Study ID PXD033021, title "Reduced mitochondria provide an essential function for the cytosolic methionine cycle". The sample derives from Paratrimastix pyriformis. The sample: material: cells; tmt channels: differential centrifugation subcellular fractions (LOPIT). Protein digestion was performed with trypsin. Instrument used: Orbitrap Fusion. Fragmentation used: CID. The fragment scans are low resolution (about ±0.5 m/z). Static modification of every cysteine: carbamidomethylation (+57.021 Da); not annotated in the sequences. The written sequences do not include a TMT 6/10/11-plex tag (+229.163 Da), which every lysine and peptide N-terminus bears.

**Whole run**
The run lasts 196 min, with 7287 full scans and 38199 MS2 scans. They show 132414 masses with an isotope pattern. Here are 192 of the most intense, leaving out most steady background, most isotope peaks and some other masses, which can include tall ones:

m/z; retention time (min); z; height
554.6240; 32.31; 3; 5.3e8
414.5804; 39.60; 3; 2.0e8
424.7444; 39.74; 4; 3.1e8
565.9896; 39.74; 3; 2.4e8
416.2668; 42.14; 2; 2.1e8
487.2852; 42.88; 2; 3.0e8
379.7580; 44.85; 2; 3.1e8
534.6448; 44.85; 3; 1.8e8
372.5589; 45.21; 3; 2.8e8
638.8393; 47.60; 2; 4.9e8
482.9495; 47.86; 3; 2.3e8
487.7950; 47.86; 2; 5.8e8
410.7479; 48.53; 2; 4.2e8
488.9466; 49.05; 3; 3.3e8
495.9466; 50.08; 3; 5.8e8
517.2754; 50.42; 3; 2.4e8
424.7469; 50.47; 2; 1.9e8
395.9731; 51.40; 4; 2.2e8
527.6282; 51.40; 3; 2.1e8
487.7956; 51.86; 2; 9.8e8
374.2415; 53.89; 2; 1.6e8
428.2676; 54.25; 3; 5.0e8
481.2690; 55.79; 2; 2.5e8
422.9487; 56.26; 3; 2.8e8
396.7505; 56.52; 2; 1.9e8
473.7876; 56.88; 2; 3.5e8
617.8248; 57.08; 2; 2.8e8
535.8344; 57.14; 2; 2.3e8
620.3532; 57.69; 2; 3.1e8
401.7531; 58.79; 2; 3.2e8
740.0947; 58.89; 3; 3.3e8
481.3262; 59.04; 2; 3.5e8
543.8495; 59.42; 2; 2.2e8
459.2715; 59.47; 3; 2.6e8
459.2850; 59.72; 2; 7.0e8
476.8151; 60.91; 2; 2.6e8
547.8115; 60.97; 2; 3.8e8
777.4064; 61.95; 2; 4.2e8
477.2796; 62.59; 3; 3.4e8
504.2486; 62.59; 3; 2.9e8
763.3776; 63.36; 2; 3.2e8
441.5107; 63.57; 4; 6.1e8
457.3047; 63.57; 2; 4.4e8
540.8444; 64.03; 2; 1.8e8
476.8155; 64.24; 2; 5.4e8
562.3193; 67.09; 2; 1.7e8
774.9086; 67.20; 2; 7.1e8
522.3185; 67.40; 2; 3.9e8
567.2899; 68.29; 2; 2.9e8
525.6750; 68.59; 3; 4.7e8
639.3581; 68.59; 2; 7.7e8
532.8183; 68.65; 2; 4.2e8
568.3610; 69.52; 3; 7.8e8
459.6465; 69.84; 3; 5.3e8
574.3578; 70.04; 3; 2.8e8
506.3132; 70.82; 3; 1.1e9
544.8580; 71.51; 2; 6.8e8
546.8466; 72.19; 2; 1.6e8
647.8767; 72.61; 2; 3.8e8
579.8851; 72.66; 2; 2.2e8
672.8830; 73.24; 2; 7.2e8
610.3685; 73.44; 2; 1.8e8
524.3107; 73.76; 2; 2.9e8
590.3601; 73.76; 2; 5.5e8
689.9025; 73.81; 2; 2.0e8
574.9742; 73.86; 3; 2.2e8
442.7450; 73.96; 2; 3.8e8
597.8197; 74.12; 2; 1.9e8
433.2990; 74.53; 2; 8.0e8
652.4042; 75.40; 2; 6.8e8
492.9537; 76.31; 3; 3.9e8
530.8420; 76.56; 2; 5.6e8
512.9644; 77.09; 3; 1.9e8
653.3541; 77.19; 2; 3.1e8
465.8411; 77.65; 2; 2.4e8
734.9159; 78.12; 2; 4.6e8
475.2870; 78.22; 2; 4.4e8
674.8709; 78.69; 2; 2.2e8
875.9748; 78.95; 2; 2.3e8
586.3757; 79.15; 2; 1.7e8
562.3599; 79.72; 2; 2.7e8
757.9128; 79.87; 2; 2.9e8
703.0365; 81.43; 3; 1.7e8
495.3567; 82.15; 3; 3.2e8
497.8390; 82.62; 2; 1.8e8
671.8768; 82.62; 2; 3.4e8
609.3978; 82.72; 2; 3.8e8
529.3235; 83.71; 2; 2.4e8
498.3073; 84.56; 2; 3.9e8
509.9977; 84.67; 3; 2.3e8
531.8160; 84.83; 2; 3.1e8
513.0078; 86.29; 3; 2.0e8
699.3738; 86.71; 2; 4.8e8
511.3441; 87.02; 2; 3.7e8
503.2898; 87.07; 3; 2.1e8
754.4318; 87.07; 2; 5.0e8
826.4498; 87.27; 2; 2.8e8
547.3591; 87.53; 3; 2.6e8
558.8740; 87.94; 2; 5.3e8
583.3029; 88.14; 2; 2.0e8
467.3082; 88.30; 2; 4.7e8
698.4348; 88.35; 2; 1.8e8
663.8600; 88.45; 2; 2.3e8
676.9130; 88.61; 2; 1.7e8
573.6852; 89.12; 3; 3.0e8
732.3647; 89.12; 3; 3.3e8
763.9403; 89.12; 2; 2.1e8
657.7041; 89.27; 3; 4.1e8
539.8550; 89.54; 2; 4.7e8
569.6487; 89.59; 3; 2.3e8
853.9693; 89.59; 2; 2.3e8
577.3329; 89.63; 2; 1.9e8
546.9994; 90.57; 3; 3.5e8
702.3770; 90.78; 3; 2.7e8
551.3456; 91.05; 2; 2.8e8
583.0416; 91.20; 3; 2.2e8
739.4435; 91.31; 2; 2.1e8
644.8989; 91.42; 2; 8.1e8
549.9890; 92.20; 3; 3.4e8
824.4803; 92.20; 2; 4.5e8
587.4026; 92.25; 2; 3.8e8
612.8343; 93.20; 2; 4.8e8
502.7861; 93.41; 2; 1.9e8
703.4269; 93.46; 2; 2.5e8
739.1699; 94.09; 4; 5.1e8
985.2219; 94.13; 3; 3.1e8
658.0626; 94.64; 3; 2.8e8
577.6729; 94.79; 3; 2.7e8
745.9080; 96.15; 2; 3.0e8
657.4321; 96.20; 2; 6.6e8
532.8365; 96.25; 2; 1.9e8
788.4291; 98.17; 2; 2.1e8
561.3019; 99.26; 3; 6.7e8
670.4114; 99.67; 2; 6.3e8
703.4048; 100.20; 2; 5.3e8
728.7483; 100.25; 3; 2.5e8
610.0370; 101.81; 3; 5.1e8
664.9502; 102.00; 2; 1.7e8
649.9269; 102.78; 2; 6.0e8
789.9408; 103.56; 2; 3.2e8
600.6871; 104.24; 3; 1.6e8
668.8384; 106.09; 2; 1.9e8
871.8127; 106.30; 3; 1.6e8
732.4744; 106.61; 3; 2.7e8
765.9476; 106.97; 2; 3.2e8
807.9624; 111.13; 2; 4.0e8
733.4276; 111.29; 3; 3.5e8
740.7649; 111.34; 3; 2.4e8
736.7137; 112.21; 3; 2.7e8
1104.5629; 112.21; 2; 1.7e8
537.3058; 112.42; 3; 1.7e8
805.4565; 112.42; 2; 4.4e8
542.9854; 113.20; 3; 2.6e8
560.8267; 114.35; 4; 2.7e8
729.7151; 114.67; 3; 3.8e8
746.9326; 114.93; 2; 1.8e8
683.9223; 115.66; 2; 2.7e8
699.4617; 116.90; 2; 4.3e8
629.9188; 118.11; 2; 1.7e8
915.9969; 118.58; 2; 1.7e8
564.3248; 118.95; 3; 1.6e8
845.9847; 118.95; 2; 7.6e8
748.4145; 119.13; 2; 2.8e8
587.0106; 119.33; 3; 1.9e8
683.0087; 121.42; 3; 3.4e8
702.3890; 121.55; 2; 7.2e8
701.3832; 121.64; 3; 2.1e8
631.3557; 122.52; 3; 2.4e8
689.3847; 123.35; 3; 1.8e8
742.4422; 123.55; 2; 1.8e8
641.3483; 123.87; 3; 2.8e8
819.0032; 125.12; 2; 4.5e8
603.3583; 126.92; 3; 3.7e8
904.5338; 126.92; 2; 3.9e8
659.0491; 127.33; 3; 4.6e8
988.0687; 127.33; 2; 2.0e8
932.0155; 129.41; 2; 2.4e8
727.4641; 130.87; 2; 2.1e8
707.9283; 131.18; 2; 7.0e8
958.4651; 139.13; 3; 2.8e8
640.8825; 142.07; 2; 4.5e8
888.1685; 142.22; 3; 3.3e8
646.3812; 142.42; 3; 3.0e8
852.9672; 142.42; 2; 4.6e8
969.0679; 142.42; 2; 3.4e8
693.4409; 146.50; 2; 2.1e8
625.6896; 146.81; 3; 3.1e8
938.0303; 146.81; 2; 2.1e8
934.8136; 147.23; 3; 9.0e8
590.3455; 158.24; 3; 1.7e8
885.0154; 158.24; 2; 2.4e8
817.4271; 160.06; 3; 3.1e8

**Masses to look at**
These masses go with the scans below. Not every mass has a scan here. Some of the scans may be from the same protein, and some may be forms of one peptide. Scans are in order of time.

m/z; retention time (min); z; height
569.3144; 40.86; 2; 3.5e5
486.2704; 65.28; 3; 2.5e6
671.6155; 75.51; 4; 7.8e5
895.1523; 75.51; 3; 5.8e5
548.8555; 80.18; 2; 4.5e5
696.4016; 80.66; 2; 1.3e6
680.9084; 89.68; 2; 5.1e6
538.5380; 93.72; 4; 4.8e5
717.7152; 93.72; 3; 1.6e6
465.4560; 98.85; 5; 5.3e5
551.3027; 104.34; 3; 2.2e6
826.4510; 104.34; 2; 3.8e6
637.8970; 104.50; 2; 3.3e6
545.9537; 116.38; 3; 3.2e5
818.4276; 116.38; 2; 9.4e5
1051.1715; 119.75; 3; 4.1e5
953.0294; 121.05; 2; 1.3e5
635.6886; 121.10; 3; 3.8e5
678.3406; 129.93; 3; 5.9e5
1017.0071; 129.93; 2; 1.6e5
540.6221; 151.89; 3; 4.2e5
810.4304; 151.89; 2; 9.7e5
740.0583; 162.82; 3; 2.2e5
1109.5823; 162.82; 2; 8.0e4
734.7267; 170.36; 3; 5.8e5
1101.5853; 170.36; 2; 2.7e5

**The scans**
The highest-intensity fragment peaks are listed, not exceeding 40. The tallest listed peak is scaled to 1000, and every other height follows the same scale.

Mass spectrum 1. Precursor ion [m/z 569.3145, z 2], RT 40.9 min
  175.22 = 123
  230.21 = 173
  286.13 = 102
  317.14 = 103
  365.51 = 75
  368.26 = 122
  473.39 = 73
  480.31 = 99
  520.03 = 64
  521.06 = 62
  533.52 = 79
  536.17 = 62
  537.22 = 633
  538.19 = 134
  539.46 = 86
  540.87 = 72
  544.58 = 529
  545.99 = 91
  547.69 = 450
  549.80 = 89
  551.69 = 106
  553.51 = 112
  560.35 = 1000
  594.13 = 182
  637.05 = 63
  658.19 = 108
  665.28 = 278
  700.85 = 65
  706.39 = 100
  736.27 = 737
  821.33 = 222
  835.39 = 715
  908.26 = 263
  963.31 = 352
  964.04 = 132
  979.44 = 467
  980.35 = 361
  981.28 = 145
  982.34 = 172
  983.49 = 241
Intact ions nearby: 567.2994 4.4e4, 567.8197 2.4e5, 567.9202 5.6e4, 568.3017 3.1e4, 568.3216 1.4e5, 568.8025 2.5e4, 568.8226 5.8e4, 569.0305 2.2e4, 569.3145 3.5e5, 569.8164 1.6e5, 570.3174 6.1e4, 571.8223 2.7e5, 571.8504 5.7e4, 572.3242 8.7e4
Best hit: SYNAAVQR
P(correct): 0.99
Annotated peaks: [(560.35, "precursor-H2O++"), (736.27, "b5"), (835.39, "b6"), (544.58, "y5"), (963.31, "b7"), (665.28, "b4"), (821.33, "y7"), (594.13, "b3"), (175.22, "y1"), (658.19, "y6"), (317.14, "b1"), (286.13, "y2-NH3"), (480.31, "b2"), (473.39, "y4")]

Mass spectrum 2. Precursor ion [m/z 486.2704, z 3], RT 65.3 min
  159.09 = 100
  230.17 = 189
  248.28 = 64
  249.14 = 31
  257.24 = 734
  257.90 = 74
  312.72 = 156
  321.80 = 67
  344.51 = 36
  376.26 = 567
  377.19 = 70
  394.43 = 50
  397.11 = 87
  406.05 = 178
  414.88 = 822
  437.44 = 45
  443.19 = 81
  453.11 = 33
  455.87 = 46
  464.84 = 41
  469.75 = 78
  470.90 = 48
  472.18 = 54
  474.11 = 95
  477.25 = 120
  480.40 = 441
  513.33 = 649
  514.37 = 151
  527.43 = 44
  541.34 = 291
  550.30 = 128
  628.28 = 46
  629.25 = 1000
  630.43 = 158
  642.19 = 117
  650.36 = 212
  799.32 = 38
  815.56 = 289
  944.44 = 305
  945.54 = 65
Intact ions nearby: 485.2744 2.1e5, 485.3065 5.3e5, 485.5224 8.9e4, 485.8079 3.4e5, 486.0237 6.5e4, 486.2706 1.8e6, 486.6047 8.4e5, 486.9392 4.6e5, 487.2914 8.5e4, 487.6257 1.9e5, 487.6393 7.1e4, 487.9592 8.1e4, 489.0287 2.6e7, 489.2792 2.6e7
Best hit: NVADWEHK
P(correct): 0.99
Annotated peaks: [(629.25, "b4"), (414.88, "y4++"), (257.24, "y2++"), (513.33, "y2"), (376.26, "y1"), (480.40, "precursor-H2O+++"), (944.44, "b6"), (541.34, "b7++"), (815.56, "b5"), (406.05, "y4-H2O++ or y4-NH3++"), (630.43, "b4 M+1"), (642.19, "y3"), (159.09, "imm W"), (443.19, "b2"), (377.19, "y1 M+1"), (321.80, "y3++"), (945.54, "b6 M+1"), (472.18, "y5++")]

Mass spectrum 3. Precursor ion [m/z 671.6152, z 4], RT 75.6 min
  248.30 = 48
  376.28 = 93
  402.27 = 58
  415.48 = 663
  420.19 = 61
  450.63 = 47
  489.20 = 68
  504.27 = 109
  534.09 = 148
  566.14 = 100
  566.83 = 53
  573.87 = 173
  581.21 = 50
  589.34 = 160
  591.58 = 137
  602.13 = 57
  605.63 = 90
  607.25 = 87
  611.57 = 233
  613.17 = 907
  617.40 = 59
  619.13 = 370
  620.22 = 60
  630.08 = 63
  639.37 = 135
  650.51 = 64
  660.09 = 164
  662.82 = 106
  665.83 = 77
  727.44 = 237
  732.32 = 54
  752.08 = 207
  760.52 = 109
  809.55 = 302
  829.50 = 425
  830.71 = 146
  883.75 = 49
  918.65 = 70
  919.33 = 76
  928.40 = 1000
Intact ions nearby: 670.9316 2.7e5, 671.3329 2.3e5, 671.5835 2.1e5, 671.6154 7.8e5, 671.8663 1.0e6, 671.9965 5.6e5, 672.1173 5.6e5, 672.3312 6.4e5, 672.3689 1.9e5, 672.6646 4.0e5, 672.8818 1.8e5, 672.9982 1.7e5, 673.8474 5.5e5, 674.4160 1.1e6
Best hit: TKDEEDTAPGPPSAPLDQK
P(correct): 0.99
Annotated peaks: [(928.40, "b14++"), (415.48, "y5++"), (829.50, "y5"), (619.13, "y3"), (752.08, "b10++"), (591.58, "y9++"), (639.37, "b7++"), (504.27, "y2"), (376.28, "y1"), (620.22, "y3 M+1"), (402.27, "b3++"), (732.32, "y4")]

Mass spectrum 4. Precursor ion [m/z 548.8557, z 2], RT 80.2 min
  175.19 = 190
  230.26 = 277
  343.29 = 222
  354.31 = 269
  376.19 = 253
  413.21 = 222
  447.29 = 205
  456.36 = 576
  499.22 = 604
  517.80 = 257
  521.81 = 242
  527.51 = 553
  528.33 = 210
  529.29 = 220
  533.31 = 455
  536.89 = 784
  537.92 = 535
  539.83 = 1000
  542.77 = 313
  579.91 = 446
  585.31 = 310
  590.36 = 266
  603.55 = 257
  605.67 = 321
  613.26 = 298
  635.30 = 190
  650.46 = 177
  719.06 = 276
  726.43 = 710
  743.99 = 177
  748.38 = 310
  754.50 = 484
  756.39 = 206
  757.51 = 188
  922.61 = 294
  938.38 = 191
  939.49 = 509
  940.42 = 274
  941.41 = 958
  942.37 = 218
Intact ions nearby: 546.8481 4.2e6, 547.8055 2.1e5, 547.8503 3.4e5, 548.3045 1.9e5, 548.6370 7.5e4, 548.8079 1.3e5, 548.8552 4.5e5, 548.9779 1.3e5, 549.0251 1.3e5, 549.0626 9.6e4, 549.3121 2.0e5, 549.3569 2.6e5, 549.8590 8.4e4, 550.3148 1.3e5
Best hit: IQAAIPVR
P(correct): 0.65
Runners-up: something unlisted (confidence 0.35)
Annotated peaks: [(539.83, "precursor-H2O++"), (726.43, "b5"), (754.50, "y7"), (613.26, "b4"), (922.61, "b7"), (354.31, "y3-NH3"), (343.29, "b1"), (175.19, "y1")]

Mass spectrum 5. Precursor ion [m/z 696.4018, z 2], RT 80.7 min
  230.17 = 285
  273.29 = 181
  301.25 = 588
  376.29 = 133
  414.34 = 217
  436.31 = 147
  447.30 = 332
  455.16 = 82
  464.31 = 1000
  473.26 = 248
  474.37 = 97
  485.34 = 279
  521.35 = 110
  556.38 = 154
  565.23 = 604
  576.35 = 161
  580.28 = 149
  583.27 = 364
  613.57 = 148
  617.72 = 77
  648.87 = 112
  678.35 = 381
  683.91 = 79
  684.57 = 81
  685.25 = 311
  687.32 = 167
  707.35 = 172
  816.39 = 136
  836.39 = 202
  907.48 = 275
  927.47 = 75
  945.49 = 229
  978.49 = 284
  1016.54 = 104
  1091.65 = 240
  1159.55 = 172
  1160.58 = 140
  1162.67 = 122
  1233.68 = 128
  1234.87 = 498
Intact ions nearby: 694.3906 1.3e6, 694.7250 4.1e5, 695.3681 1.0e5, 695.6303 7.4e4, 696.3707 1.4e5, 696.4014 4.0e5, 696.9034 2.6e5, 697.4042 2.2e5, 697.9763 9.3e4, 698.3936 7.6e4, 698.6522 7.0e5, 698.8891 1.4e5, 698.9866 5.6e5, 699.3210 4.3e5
Best hit: ALAAEMEAK
P(correct): 0.99
Annotated peaks: [(301.25, "b1"), (447.30, "y2"), (685.25, "b5"), (978.49, "y7"), (485.34, "b3"), (907.48, "y6"), (1091.65, "y8"), (945.49, "b7"), (414.34, "b2"), (836.39, "y5"), (273.29, "a1"), (707.35, "y4"), (687.32, "precursor-H2O++"), (576.35, "y3"), (556.38, "b4"), (816.39, "b6"), (376.29, "y1"), (1016.54, "b8"), (927.47, "b7-H2O")]

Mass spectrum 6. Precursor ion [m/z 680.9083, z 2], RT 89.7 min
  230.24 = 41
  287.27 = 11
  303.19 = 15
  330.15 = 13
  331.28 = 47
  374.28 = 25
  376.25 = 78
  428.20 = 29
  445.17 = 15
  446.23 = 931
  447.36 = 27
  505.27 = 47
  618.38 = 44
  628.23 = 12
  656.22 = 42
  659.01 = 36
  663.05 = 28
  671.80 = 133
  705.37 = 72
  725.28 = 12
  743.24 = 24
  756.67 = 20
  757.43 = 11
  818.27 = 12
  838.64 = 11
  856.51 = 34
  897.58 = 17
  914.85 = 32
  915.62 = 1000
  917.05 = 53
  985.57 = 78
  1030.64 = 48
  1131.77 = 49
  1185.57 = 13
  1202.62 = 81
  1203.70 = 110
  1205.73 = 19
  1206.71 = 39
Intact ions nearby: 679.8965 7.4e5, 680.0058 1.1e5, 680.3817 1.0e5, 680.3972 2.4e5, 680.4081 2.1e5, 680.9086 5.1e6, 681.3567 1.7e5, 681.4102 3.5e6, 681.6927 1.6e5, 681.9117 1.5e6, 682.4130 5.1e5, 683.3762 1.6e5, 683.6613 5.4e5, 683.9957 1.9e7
Best hit: TDPLSLEK
P(correct): 0.99
Annotated peaks: [(915.62, "y6"), (446.23, "b2"), (671.80, "precursor-H2O++"), (376.25, "y1"), (985.57, "b7"), (705.37, "y4"), (1030.64, "y7"), (505.27, "y2"), (331.28, "b1"), (618.38, "y3"), (656.22, "b4"), (856.51, "b6"), (428.20, "b2-H2O"), (447.36, "b2 M+1"), (897.58, "y6-H2O"), (303.19, "a1")]

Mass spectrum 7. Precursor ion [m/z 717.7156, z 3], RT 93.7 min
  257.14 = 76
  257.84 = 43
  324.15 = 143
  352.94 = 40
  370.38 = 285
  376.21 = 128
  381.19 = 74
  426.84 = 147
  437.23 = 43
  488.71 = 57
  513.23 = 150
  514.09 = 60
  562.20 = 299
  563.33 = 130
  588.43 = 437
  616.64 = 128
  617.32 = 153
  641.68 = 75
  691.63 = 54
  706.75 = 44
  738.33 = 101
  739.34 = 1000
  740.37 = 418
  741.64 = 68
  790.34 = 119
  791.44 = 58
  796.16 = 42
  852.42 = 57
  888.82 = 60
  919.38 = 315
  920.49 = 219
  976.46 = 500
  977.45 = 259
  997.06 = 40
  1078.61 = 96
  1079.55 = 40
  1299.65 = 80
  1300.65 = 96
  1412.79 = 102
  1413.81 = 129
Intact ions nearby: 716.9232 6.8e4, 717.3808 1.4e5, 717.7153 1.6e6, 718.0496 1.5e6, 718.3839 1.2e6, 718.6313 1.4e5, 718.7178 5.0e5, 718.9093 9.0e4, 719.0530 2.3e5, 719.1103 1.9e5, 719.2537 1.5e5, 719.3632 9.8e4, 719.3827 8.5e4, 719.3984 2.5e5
Best hit: GFGAPMEGPPEIPEHK
P(correct): 0.99
Annotated peaks: [(739.34, "y4"), (976.46, "b8"), (588.43, "y8++"), (740.37, "y4 M+1"), (919.38, "b7"), (562.20, "b4"), (370.38, "y4++"), (977.45, "b8 M+1"), (920.49, "b7 M+1"), (617.32, "y9++"), (513.23, "y2"), (426.84, "y5++"), (563.33, "b4 M+1"), (376.21, "y1"), (790.34, "b6"), (1412.79, "b12"), (738.33, "y11-NH3++ or y11-H2O++"), (1078.61, "y7"), (1299.65, "b11"), (257.14, "y2++"), (514.09, "y2 M+1"), (791.44, "b6 M+1"), (852.42, "y5"), (488.71, "b8++"), (706.75, "b12++"), (1079.55, "y7 M+1")]

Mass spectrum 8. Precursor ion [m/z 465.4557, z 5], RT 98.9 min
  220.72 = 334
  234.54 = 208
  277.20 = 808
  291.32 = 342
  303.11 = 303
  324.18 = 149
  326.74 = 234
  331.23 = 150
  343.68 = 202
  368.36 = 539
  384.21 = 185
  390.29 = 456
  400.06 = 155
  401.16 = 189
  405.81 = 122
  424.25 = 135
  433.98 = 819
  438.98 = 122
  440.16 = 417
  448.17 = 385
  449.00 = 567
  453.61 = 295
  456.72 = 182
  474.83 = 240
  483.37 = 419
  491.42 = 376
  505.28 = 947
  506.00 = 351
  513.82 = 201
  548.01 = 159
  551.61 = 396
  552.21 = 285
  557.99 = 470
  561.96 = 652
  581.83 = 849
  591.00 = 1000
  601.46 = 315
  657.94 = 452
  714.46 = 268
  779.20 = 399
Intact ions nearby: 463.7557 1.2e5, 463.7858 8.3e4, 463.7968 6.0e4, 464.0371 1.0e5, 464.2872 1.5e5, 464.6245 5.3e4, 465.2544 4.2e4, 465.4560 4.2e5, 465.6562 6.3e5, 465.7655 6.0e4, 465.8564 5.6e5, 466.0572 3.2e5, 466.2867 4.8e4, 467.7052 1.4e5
Best hit: THLADEILVHWPELHQR
P(correct): 0.99
Annotated peaks: [(505.28, "b7++"), (581.83, "y14+++"), (561.96, "b8++"), (449.00, "b6++"), (368.36, "y8+++"), (657.94, "y10++"), (483.37, "y7++"), (440.16, "y3"), (779.20, "y6 or y12++"), (551.61, "y8++"), (291.32, "b3++"), (220.72, "y3++"), (601.46, "y9++"), (303.11, "y2"), (453.61, "b10+++"), (714.46, "y11++"), (326.74, "b4++"), (234.54, "b2++"), (401.16, "y9+++"), (384.21, "b5++"), (548.01, "b12+++"), (331.23, "b1"), (438.98, "y10+++")]

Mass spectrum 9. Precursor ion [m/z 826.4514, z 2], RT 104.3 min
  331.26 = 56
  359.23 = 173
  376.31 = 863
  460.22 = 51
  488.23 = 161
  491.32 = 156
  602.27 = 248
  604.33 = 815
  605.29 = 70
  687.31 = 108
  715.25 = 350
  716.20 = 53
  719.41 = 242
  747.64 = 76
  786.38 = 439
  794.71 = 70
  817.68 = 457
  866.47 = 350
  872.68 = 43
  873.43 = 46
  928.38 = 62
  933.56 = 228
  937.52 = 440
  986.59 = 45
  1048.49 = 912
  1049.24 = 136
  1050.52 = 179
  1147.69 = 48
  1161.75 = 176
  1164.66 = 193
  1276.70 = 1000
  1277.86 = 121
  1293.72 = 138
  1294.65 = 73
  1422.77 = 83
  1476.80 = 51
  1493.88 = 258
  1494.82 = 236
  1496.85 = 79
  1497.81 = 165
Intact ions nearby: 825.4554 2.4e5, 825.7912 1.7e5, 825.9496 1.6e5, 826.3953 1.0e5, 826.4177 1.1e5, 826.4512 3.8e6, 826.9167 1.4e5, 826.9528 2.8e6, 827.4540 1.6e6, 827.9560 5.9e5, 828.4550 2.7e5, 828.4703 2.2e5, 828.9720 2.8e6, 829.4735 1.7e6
Best hit: EENLAFDIDK
P(correct): 0.99
Annotated peaks: [(1276.70, "b9"), (1048.49, "b7"), (376.31, "y1"), (604.33, "y3"), (817.68, "precursor-H2O++"), (937.52, "y6"), (786.38, "b5"), (715.25, "b4"), (866.47, "y5"), (602.27, "b3"), (719.41, "y4"), (933.56, "b6"), (1164.66, "y8"), (1050.52, "y7"), (1161.75, "b8"), (359.23, "b1"), (488.23, "b2"), (491.32, "y2"), (1293.72, "y9"), (1277.86, "b9 M+1"), (687.31, "a4"), (1294.65, "y9 M+1"), (605.29, "y3 M+1"), (331.26, "a1"), (716.20, "b4 M+1"), (460.22, "a2"), (1147.69, "y8-NH3")]

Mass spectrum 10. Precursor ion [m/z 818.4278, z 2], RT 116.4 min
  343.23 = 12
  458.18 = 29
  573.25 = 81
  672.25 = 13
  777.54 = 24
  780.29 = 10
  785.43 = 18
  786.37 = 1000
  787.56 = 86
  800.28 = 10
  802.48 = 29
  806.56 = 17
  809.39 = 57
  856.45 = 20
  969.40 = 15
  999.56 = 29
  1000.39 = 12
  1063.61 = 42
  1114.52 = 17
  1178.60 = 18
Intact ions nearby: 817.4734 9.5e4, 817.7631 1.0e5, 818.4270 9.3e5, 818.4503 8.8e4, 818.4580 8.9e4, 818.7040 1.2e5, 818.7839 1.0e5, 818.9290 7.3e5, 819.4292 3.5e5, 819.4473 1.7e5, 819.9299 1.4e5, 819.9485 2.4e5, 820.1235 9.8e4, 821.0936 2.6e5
Best hit: LDDVLALM(ox)ESER
P(correct): 0.99
Annotated peaks: [(573.25, "b3"), (809.39, "precursor-H2O++"), (1063.61, "y9"), (458.18, "b2"), (856.45, "b6"), (785.43, "b5"), (343.23, "b1")]

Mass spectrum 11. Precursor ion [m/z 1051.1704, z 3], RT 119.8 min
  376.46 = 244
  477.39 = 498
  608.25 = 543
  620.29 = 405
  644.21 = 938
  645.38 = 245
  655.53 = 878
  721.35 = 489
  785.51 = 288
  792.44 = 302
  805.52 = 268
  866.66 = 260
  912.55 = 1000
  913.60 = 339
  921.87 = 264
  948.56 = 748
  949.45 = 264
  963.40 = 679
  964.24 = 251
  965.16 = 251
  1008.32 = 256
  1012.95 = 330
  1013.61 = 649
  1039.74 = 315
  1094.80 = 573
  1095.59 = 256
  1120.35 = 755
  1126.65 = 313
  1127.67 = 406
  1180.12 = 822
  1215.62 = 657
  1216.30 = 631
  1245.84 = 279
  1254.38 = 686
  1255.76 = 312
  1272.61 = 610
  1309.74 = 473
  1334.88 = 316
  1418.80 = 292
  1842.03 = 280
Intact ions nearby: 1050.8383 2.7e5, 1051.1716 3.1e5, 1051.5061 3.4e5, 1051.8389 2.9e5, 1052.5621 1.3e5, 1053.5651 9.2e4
Best hit: ELGDMHPDNAPYYYEYGNALMTK selected as M+1
P(correct): 0.98
Annotated peaks: [(912.55, "b6"), (644.21, "b4"), (655.53, "b10++"), (1180.12, "b18++"), (1120.35, "y17++"), (948.56, "b14++"), (1254.38, "y19++"), (963.40, "y7"), (1215.62, "b19++"), (1094.80, "b16++"), (608.25, "y3"), (477.39, "y2"), (721.35, "y4"), (1309.74, "b10"), (620.29, "b9++"), (913.60, "b6 M+1"), (1012.95, "b15++"), (1126.65, "y8"), (1255.76, "y9"), (792.44, "y5"), (1418.80, "y10"), (785.51, "b12++"), (1842.03, "y13"), (921.87, "y13++"), (866.66, "b13++"), (964.24, "y7 M+1"), (645.38, "b4 M+1"), (376.46, "y1")]

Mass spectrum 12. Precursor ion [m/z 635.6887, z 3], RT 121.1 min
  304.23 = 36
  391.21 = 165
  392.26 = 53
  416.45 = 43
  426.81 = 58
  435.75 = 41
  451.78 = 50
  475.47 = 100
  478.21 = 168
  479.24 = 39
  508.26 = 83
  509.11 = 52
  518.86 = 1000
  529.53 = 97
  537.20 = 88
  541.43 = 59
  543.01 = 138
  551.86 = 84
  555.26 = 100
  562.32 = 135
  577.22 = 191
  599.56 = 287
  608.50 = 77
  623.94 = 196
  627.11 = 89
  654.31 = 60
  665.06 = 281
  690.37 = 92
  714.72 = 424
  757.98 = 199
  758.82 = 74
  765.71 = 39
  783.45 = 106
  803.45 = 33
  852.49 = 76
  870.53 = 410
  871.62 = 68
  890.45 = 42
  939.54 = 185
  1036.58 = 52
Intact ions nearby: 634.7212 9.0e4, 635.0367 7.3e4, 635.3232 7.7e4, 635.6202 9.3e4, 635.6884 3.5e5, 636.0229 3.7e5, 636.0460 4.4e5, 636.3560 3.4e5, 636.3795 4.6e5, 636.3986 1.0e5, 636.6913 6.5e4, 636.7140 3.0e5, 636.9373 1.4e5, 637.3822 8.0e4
Best hit: VTSGQEALSLLVSSER
P(correct): 0.90
Annotated peaks: [(714.72, "b12++"), (599.56, "b10-H2O++"), (665.06, "b11++"), (757.98, "b13++"), (577.22, "y5"), (478.21, "y4"), (391.21, "y3"), (543.01, "b9-H2O++"), (690.37, "y6"), (551.86, "b9++"), (508.26, "b8++"), (608.50, "b10++"), (392.26, "y3 M+1"), (890.45, "y8"), (479.24, "y4 M+1"), (304.23, "y2"), (803.45, "y7")]

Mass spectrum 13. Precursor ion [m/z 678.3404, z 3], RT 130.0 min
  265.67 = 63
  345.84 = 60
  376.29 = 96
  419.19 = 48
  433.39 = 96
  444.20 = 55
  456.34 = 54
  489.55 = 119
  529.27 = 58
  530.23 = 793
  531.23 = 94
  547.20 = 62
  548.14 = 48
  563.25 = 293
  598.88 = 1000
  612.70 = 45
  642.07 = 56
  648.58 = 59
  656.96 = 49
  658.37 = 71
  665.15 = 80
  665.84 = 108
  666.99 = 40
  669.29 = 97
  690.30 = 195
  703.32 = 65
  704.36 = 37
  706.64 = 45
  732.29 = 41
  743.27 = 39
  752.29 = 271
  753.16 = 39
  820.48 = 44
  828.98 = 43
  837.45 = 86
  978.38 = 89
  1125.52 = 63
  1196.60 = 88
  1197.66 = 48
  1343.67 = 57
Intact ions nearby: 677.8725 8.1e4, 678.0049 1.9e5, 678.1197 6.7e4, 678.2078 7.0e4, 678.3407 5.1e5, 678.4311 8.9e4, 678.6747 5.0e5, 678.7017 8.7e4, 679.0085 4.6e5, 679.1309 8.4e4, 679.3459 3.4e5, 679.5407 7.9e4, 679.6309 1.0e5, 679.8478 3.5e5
Best hit: SADAMCIFAFCPGK
P(correct): 0.99
Annotated peaks: [(598.88, "b9++"), (530.23, "y3"), (563.25, "b8++"), (752.29, "b11++"), (690.30, "y4"), (489.55, "b7++"), (376.29, "y1"), (433.39, "y2"), (531.23, "y3 M+1"), (978.38, "b7"), (1196.60, "b9"), (837.45, "y5"), (1125.52, "b8"), (265.67, "y3++"), (345.84, "y4++"), (1343.67, "b10"), (1197.66, "b9 M+1"), (419.19, "y5++"), (743.27, "b11-H2O++")]

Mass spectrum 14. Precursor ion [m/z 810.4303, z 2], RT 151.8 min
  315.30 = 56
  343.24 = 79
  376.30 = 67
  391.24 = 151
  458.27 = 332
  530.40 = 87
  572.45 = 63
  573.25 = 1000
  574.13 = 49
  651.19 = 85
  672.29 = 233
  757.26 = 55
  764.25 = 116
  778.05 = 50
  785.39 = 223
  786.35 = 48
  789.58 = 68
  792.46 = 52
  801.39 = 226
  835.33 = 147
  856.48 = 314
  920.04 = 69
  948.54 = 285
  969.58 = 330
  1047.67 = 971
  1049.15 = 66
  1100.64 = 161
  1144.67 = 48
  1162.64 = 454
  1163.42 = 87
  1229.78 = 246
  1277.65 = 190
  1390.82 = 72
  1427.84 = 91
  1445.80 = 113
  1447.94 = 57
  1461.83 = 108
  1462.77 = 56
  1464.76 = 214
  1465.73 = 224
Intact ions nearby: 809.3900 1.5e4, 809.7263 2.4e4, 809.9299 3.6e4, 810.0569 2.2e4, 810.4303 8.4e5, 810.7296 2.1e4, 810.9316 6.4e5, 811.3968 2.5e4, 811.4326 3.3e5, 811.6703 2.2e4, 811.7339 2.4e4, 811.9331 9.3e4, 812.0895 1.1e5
Against scan 10, this peptide measures about 16.00 Da lighter. Recurring here: scan 10's b1, b2, b3, b5 and b6. Shifted by that mass: scan 10's y9 to 1047.67.
Best hit: LDDVLALMESER
P(correct): 0.99
Annotated peaks: [(573.25, "b3"), (1047.67, "y9"), (1162.64, "y10"), (458.27, "b2"), (969.58, "b7"), (856.48, "b6"), (948.54, "y8"), (1229.78, "b9"), (672.29, "b4"), (801.39, "precursor-H2O++"), (785.39, "b5"), (1277.65, "y11"), (1100.64, "b8"), (391.24, "y3"), (835.33, "y7"), (764.25, "y6"), (1445.80, "b11"), (1427.84, "b11-H2O"), (651.19, "y5"), (343.24, "b1"), (315.30, "a1"), (574.13, "b3 M+1"), (1144.67, "y10-H2O"), (786.35, "b5 M+1")]

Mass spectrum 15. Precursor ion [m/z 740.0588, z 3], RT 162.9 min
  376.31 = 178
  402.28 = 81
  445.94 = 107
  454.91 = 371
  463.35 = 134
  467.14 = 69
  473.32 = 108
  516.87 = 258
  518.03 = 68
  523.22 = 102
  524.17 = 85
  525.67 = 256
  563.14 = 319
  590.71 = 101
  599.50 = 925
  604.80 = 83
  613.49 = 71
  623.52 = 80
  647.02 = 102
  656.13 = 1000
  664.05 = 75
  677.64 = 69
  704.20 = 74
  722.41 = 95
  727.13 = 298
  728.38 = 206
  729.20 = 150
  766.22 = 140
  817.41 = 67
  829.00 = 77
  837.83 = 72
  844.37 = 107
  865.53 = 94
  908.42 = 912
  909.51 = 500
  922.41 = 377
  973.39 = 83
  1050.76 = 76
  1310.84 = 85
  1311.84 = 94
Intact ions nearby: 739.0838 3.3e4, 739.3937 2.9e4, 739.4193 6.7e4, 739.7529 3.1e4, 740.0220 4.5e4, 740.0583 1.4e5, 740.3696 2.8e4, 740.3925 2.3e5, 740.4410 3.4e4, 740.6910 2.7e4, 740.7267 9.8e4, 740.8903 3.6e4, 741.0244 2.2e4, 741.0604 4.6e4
Best hit: QFTFPTVFLPFTPSM(ox)GR
P(correct): 0.90
Annotated peaks: [(656.13, "b9++"), (599.50, "b8++"), (908.42, "y8"), (909.51, "y8 M+1"), (454.91, "y8++"), (563.14, "y5"), (445.94, "y8-H2O++"), (647.02, "b9-H2O++"), (1310.84, "b9"), (1050.76, "b7"), (664.05, "y6"), (704.20, "b10++")]

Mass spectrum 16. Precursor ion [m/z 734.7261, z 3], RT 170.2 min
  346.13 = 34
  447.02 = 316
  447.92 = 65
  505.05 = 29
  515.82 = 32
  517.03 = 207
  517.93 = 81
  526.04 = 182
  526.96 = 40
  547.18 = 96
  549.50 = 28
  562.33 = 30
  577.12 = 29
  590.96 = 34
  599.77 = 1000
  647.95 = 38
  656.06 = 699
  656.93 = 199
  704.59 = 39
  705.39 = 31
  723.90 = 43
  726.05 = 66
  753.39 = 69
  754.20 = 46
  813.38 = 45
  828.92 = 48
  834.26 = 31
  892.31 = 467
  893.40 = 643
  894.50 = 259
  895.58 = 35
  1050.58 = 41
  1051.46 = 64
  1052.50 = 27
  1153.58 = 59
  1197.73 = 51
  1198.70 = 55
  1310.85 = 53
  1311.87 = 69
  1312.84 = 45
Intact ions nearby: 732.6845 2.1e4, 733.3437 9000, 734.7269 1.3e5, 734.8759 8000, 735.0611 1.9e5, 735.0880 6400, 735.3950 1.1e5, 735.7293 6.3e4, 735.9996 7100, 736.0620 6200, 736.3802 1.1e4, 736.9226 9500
Against scan 15, this peptide measures about 16.00 Da lighter. Recurring here: scan 15's b7, b8++, b9, b9++ and b10++. Moved by the same mass, divided by the ion's charge: that scan's y5 to 547.18, y8 to 892.31, y8++ to 447.02.
Best hit: QFTFPTVFLPFTPSMGR
P(correct): 0.90
Annotated peaks: [(599.77, "b8++"), (656.06, "b9++"), (892.31, "y8"), (447.02, "y8++"), (517.03, "b7-H2O++"), (526.04, "b7++"), (547.18, "y5"), (753.39, "b4"), (1310.85, "b9"), (1197.73, "b8"), (1050.58, "b7"), (704.59, "b10++"), (346.13, "y3-NH3"), (577.12, "y10++")]

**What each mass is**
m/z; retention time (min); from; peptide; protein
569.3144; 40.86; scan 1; SYNAAVQR; Cell division cycle protein 123 (A0ABQ8UIP7)
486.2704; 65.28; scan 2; NVADWEHK; Cilia- and flagella-associated protein 53 (A0ABQ8UC68)
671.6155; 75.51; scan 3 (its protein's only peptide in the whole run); TKDEEDTAPGPPSAPLDQK; Ras-related protein Rab-14 (A0ABQ8UUC0) (rests on one peptide)
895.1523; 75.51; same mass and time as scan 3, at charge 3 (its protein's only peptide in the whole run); TKDEEDTAPGPPSAPLDQK; Ras-related protein Rab-14 (A0ABQ8UUC0) (rests on one peptide)
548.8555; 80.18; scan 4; IQAAIPVR (uncertain); Cilia- and flagella-associated protein 53 (A0ABQ8UC68), if the peptide is right
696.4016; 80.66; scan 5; ALAAEMEAK; Cilia- and flagella-associated protein 53 (A0ABQ8UC68)
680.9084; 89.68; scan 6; TDPLSLEK; UDP-N-acetylglucosamine transferase subunit ALG14 (A0ABQ8URT7)
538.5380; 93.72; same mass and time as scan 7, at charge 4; GFGAPMEGPPEIPEHK; RRM domain-containing protein (A0ABQ8URB9)
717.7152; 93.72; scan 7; GFGAPMEGPPEIPEHK; RRM domain-containing protein (A0ABQ8URB9)
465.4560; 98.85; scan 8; THLADEILVHWPELHQR; UDP-N-acetylglucosamine transferase subunit ALG14 (A0ABQ8URT7)
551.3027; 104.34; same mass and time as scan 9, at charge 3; EENLAFDIDK; Cell division cycle protein 123 (A0ABQ8UIP7)
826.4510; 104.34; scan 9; EENLAFDIDK; Cell division cycle protein 123 (A0ABQ8UIP7)
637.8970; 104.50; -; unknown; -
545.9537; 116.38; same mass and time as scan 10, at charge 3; LDDVLALM(ox)ESER; 40S ribosomal protein S28 (A0ABQ8UGA9)
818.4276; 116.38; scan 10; LDDVLALM(ox)ESER; 40S ribosomal protein S28 (A0ABQ8UGA9)
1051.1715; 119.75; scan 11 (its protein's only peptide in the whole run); ELGDMHPDNAPYYYEYGNALMTK selected as M+1; Ras-related protein Rab-14 (A0ABQ8UUC0) (rests on one peptide)
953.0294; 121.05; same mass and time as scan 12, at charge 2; VTSGQEALSLLVSSER; Cell division cycle protein 123 (A0ABQ8UIP7)
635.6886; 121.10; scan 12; VTSGQEALSLLVSSER; Cell division cycle protein 123 (A0ABQ8UIP7)
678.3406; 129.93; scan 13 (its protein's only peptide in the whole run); SADAMCIFAFCPGK; Inosine triphosphate pyrophosphatase (A0ABQ8UFI1) (rests on one peptide)
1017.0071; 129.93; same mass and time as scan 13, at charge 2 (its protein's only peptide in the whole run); SADAMCIFAFCPGK; Inosine triphosphate pyrophosphatase (A0ABQ8UFI1) (rests on one peptide)
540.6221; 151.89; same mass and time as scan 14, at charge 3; LDDVLALMESER; 40S ribosomal protein S28 (A0ABQ8UGA9)
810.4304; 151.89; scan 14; LDDVLALMESER; 40S ribosomal protein S28 (A0ABQ8UGA9)
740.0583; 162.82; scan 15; QFTFPTVFLPFTPSM(ox)GR; Cell division cycle protein 123 (A0ABQ8UIP7)
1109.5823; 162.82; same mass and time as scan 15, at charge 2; QFTFPTVFLPFTPSM(ox)GR; Cell division cycle protein 123 (A0ABQ8UIP7)
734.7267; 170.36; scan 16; QFTFPTVFLPFTPSMGR; Cell division cycle protein 123 (A0ABQ8UIP7)
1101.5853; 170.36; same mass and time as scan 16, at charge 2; QFTFPTVFLPFTPSMGR; Cell division cycle protein 123 (A0ABQ8UIP7)

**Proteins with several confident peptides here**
- Scans 1, 9, 12, 15 and 16: 4 peptides of Cell division cycle protein 123 (PAPYR_4889, A0ABQ8UIP7). These scans cover residues 7-16, 23-39, 107-114 and 140-155 of its 401 residues.
- Scans 2 and 5: 2 peptides of Cilia- and flagella-associated protein 53 (PAPYR_8859, A0ABQ8UC68). These scans cover residues 27-34 and 481-489 of its 592 residues. Scan 4 may belong here too.
- Scans 3 and 11: 2 peptides of Ras-related protein Rab-14 (PAPYR_1082, A0ABQ8UUC0). These scans cover residues 445-467 and 517-535 of its 871 residues.
- Scans 6 and 8: 2 peptides of UDP-N-acetylglucosamine transferase subunit ALG14 (PAPYR_1520, A0ABQ8URT7). These scans cover residues 71-78 and 178-194 of its 205 residues.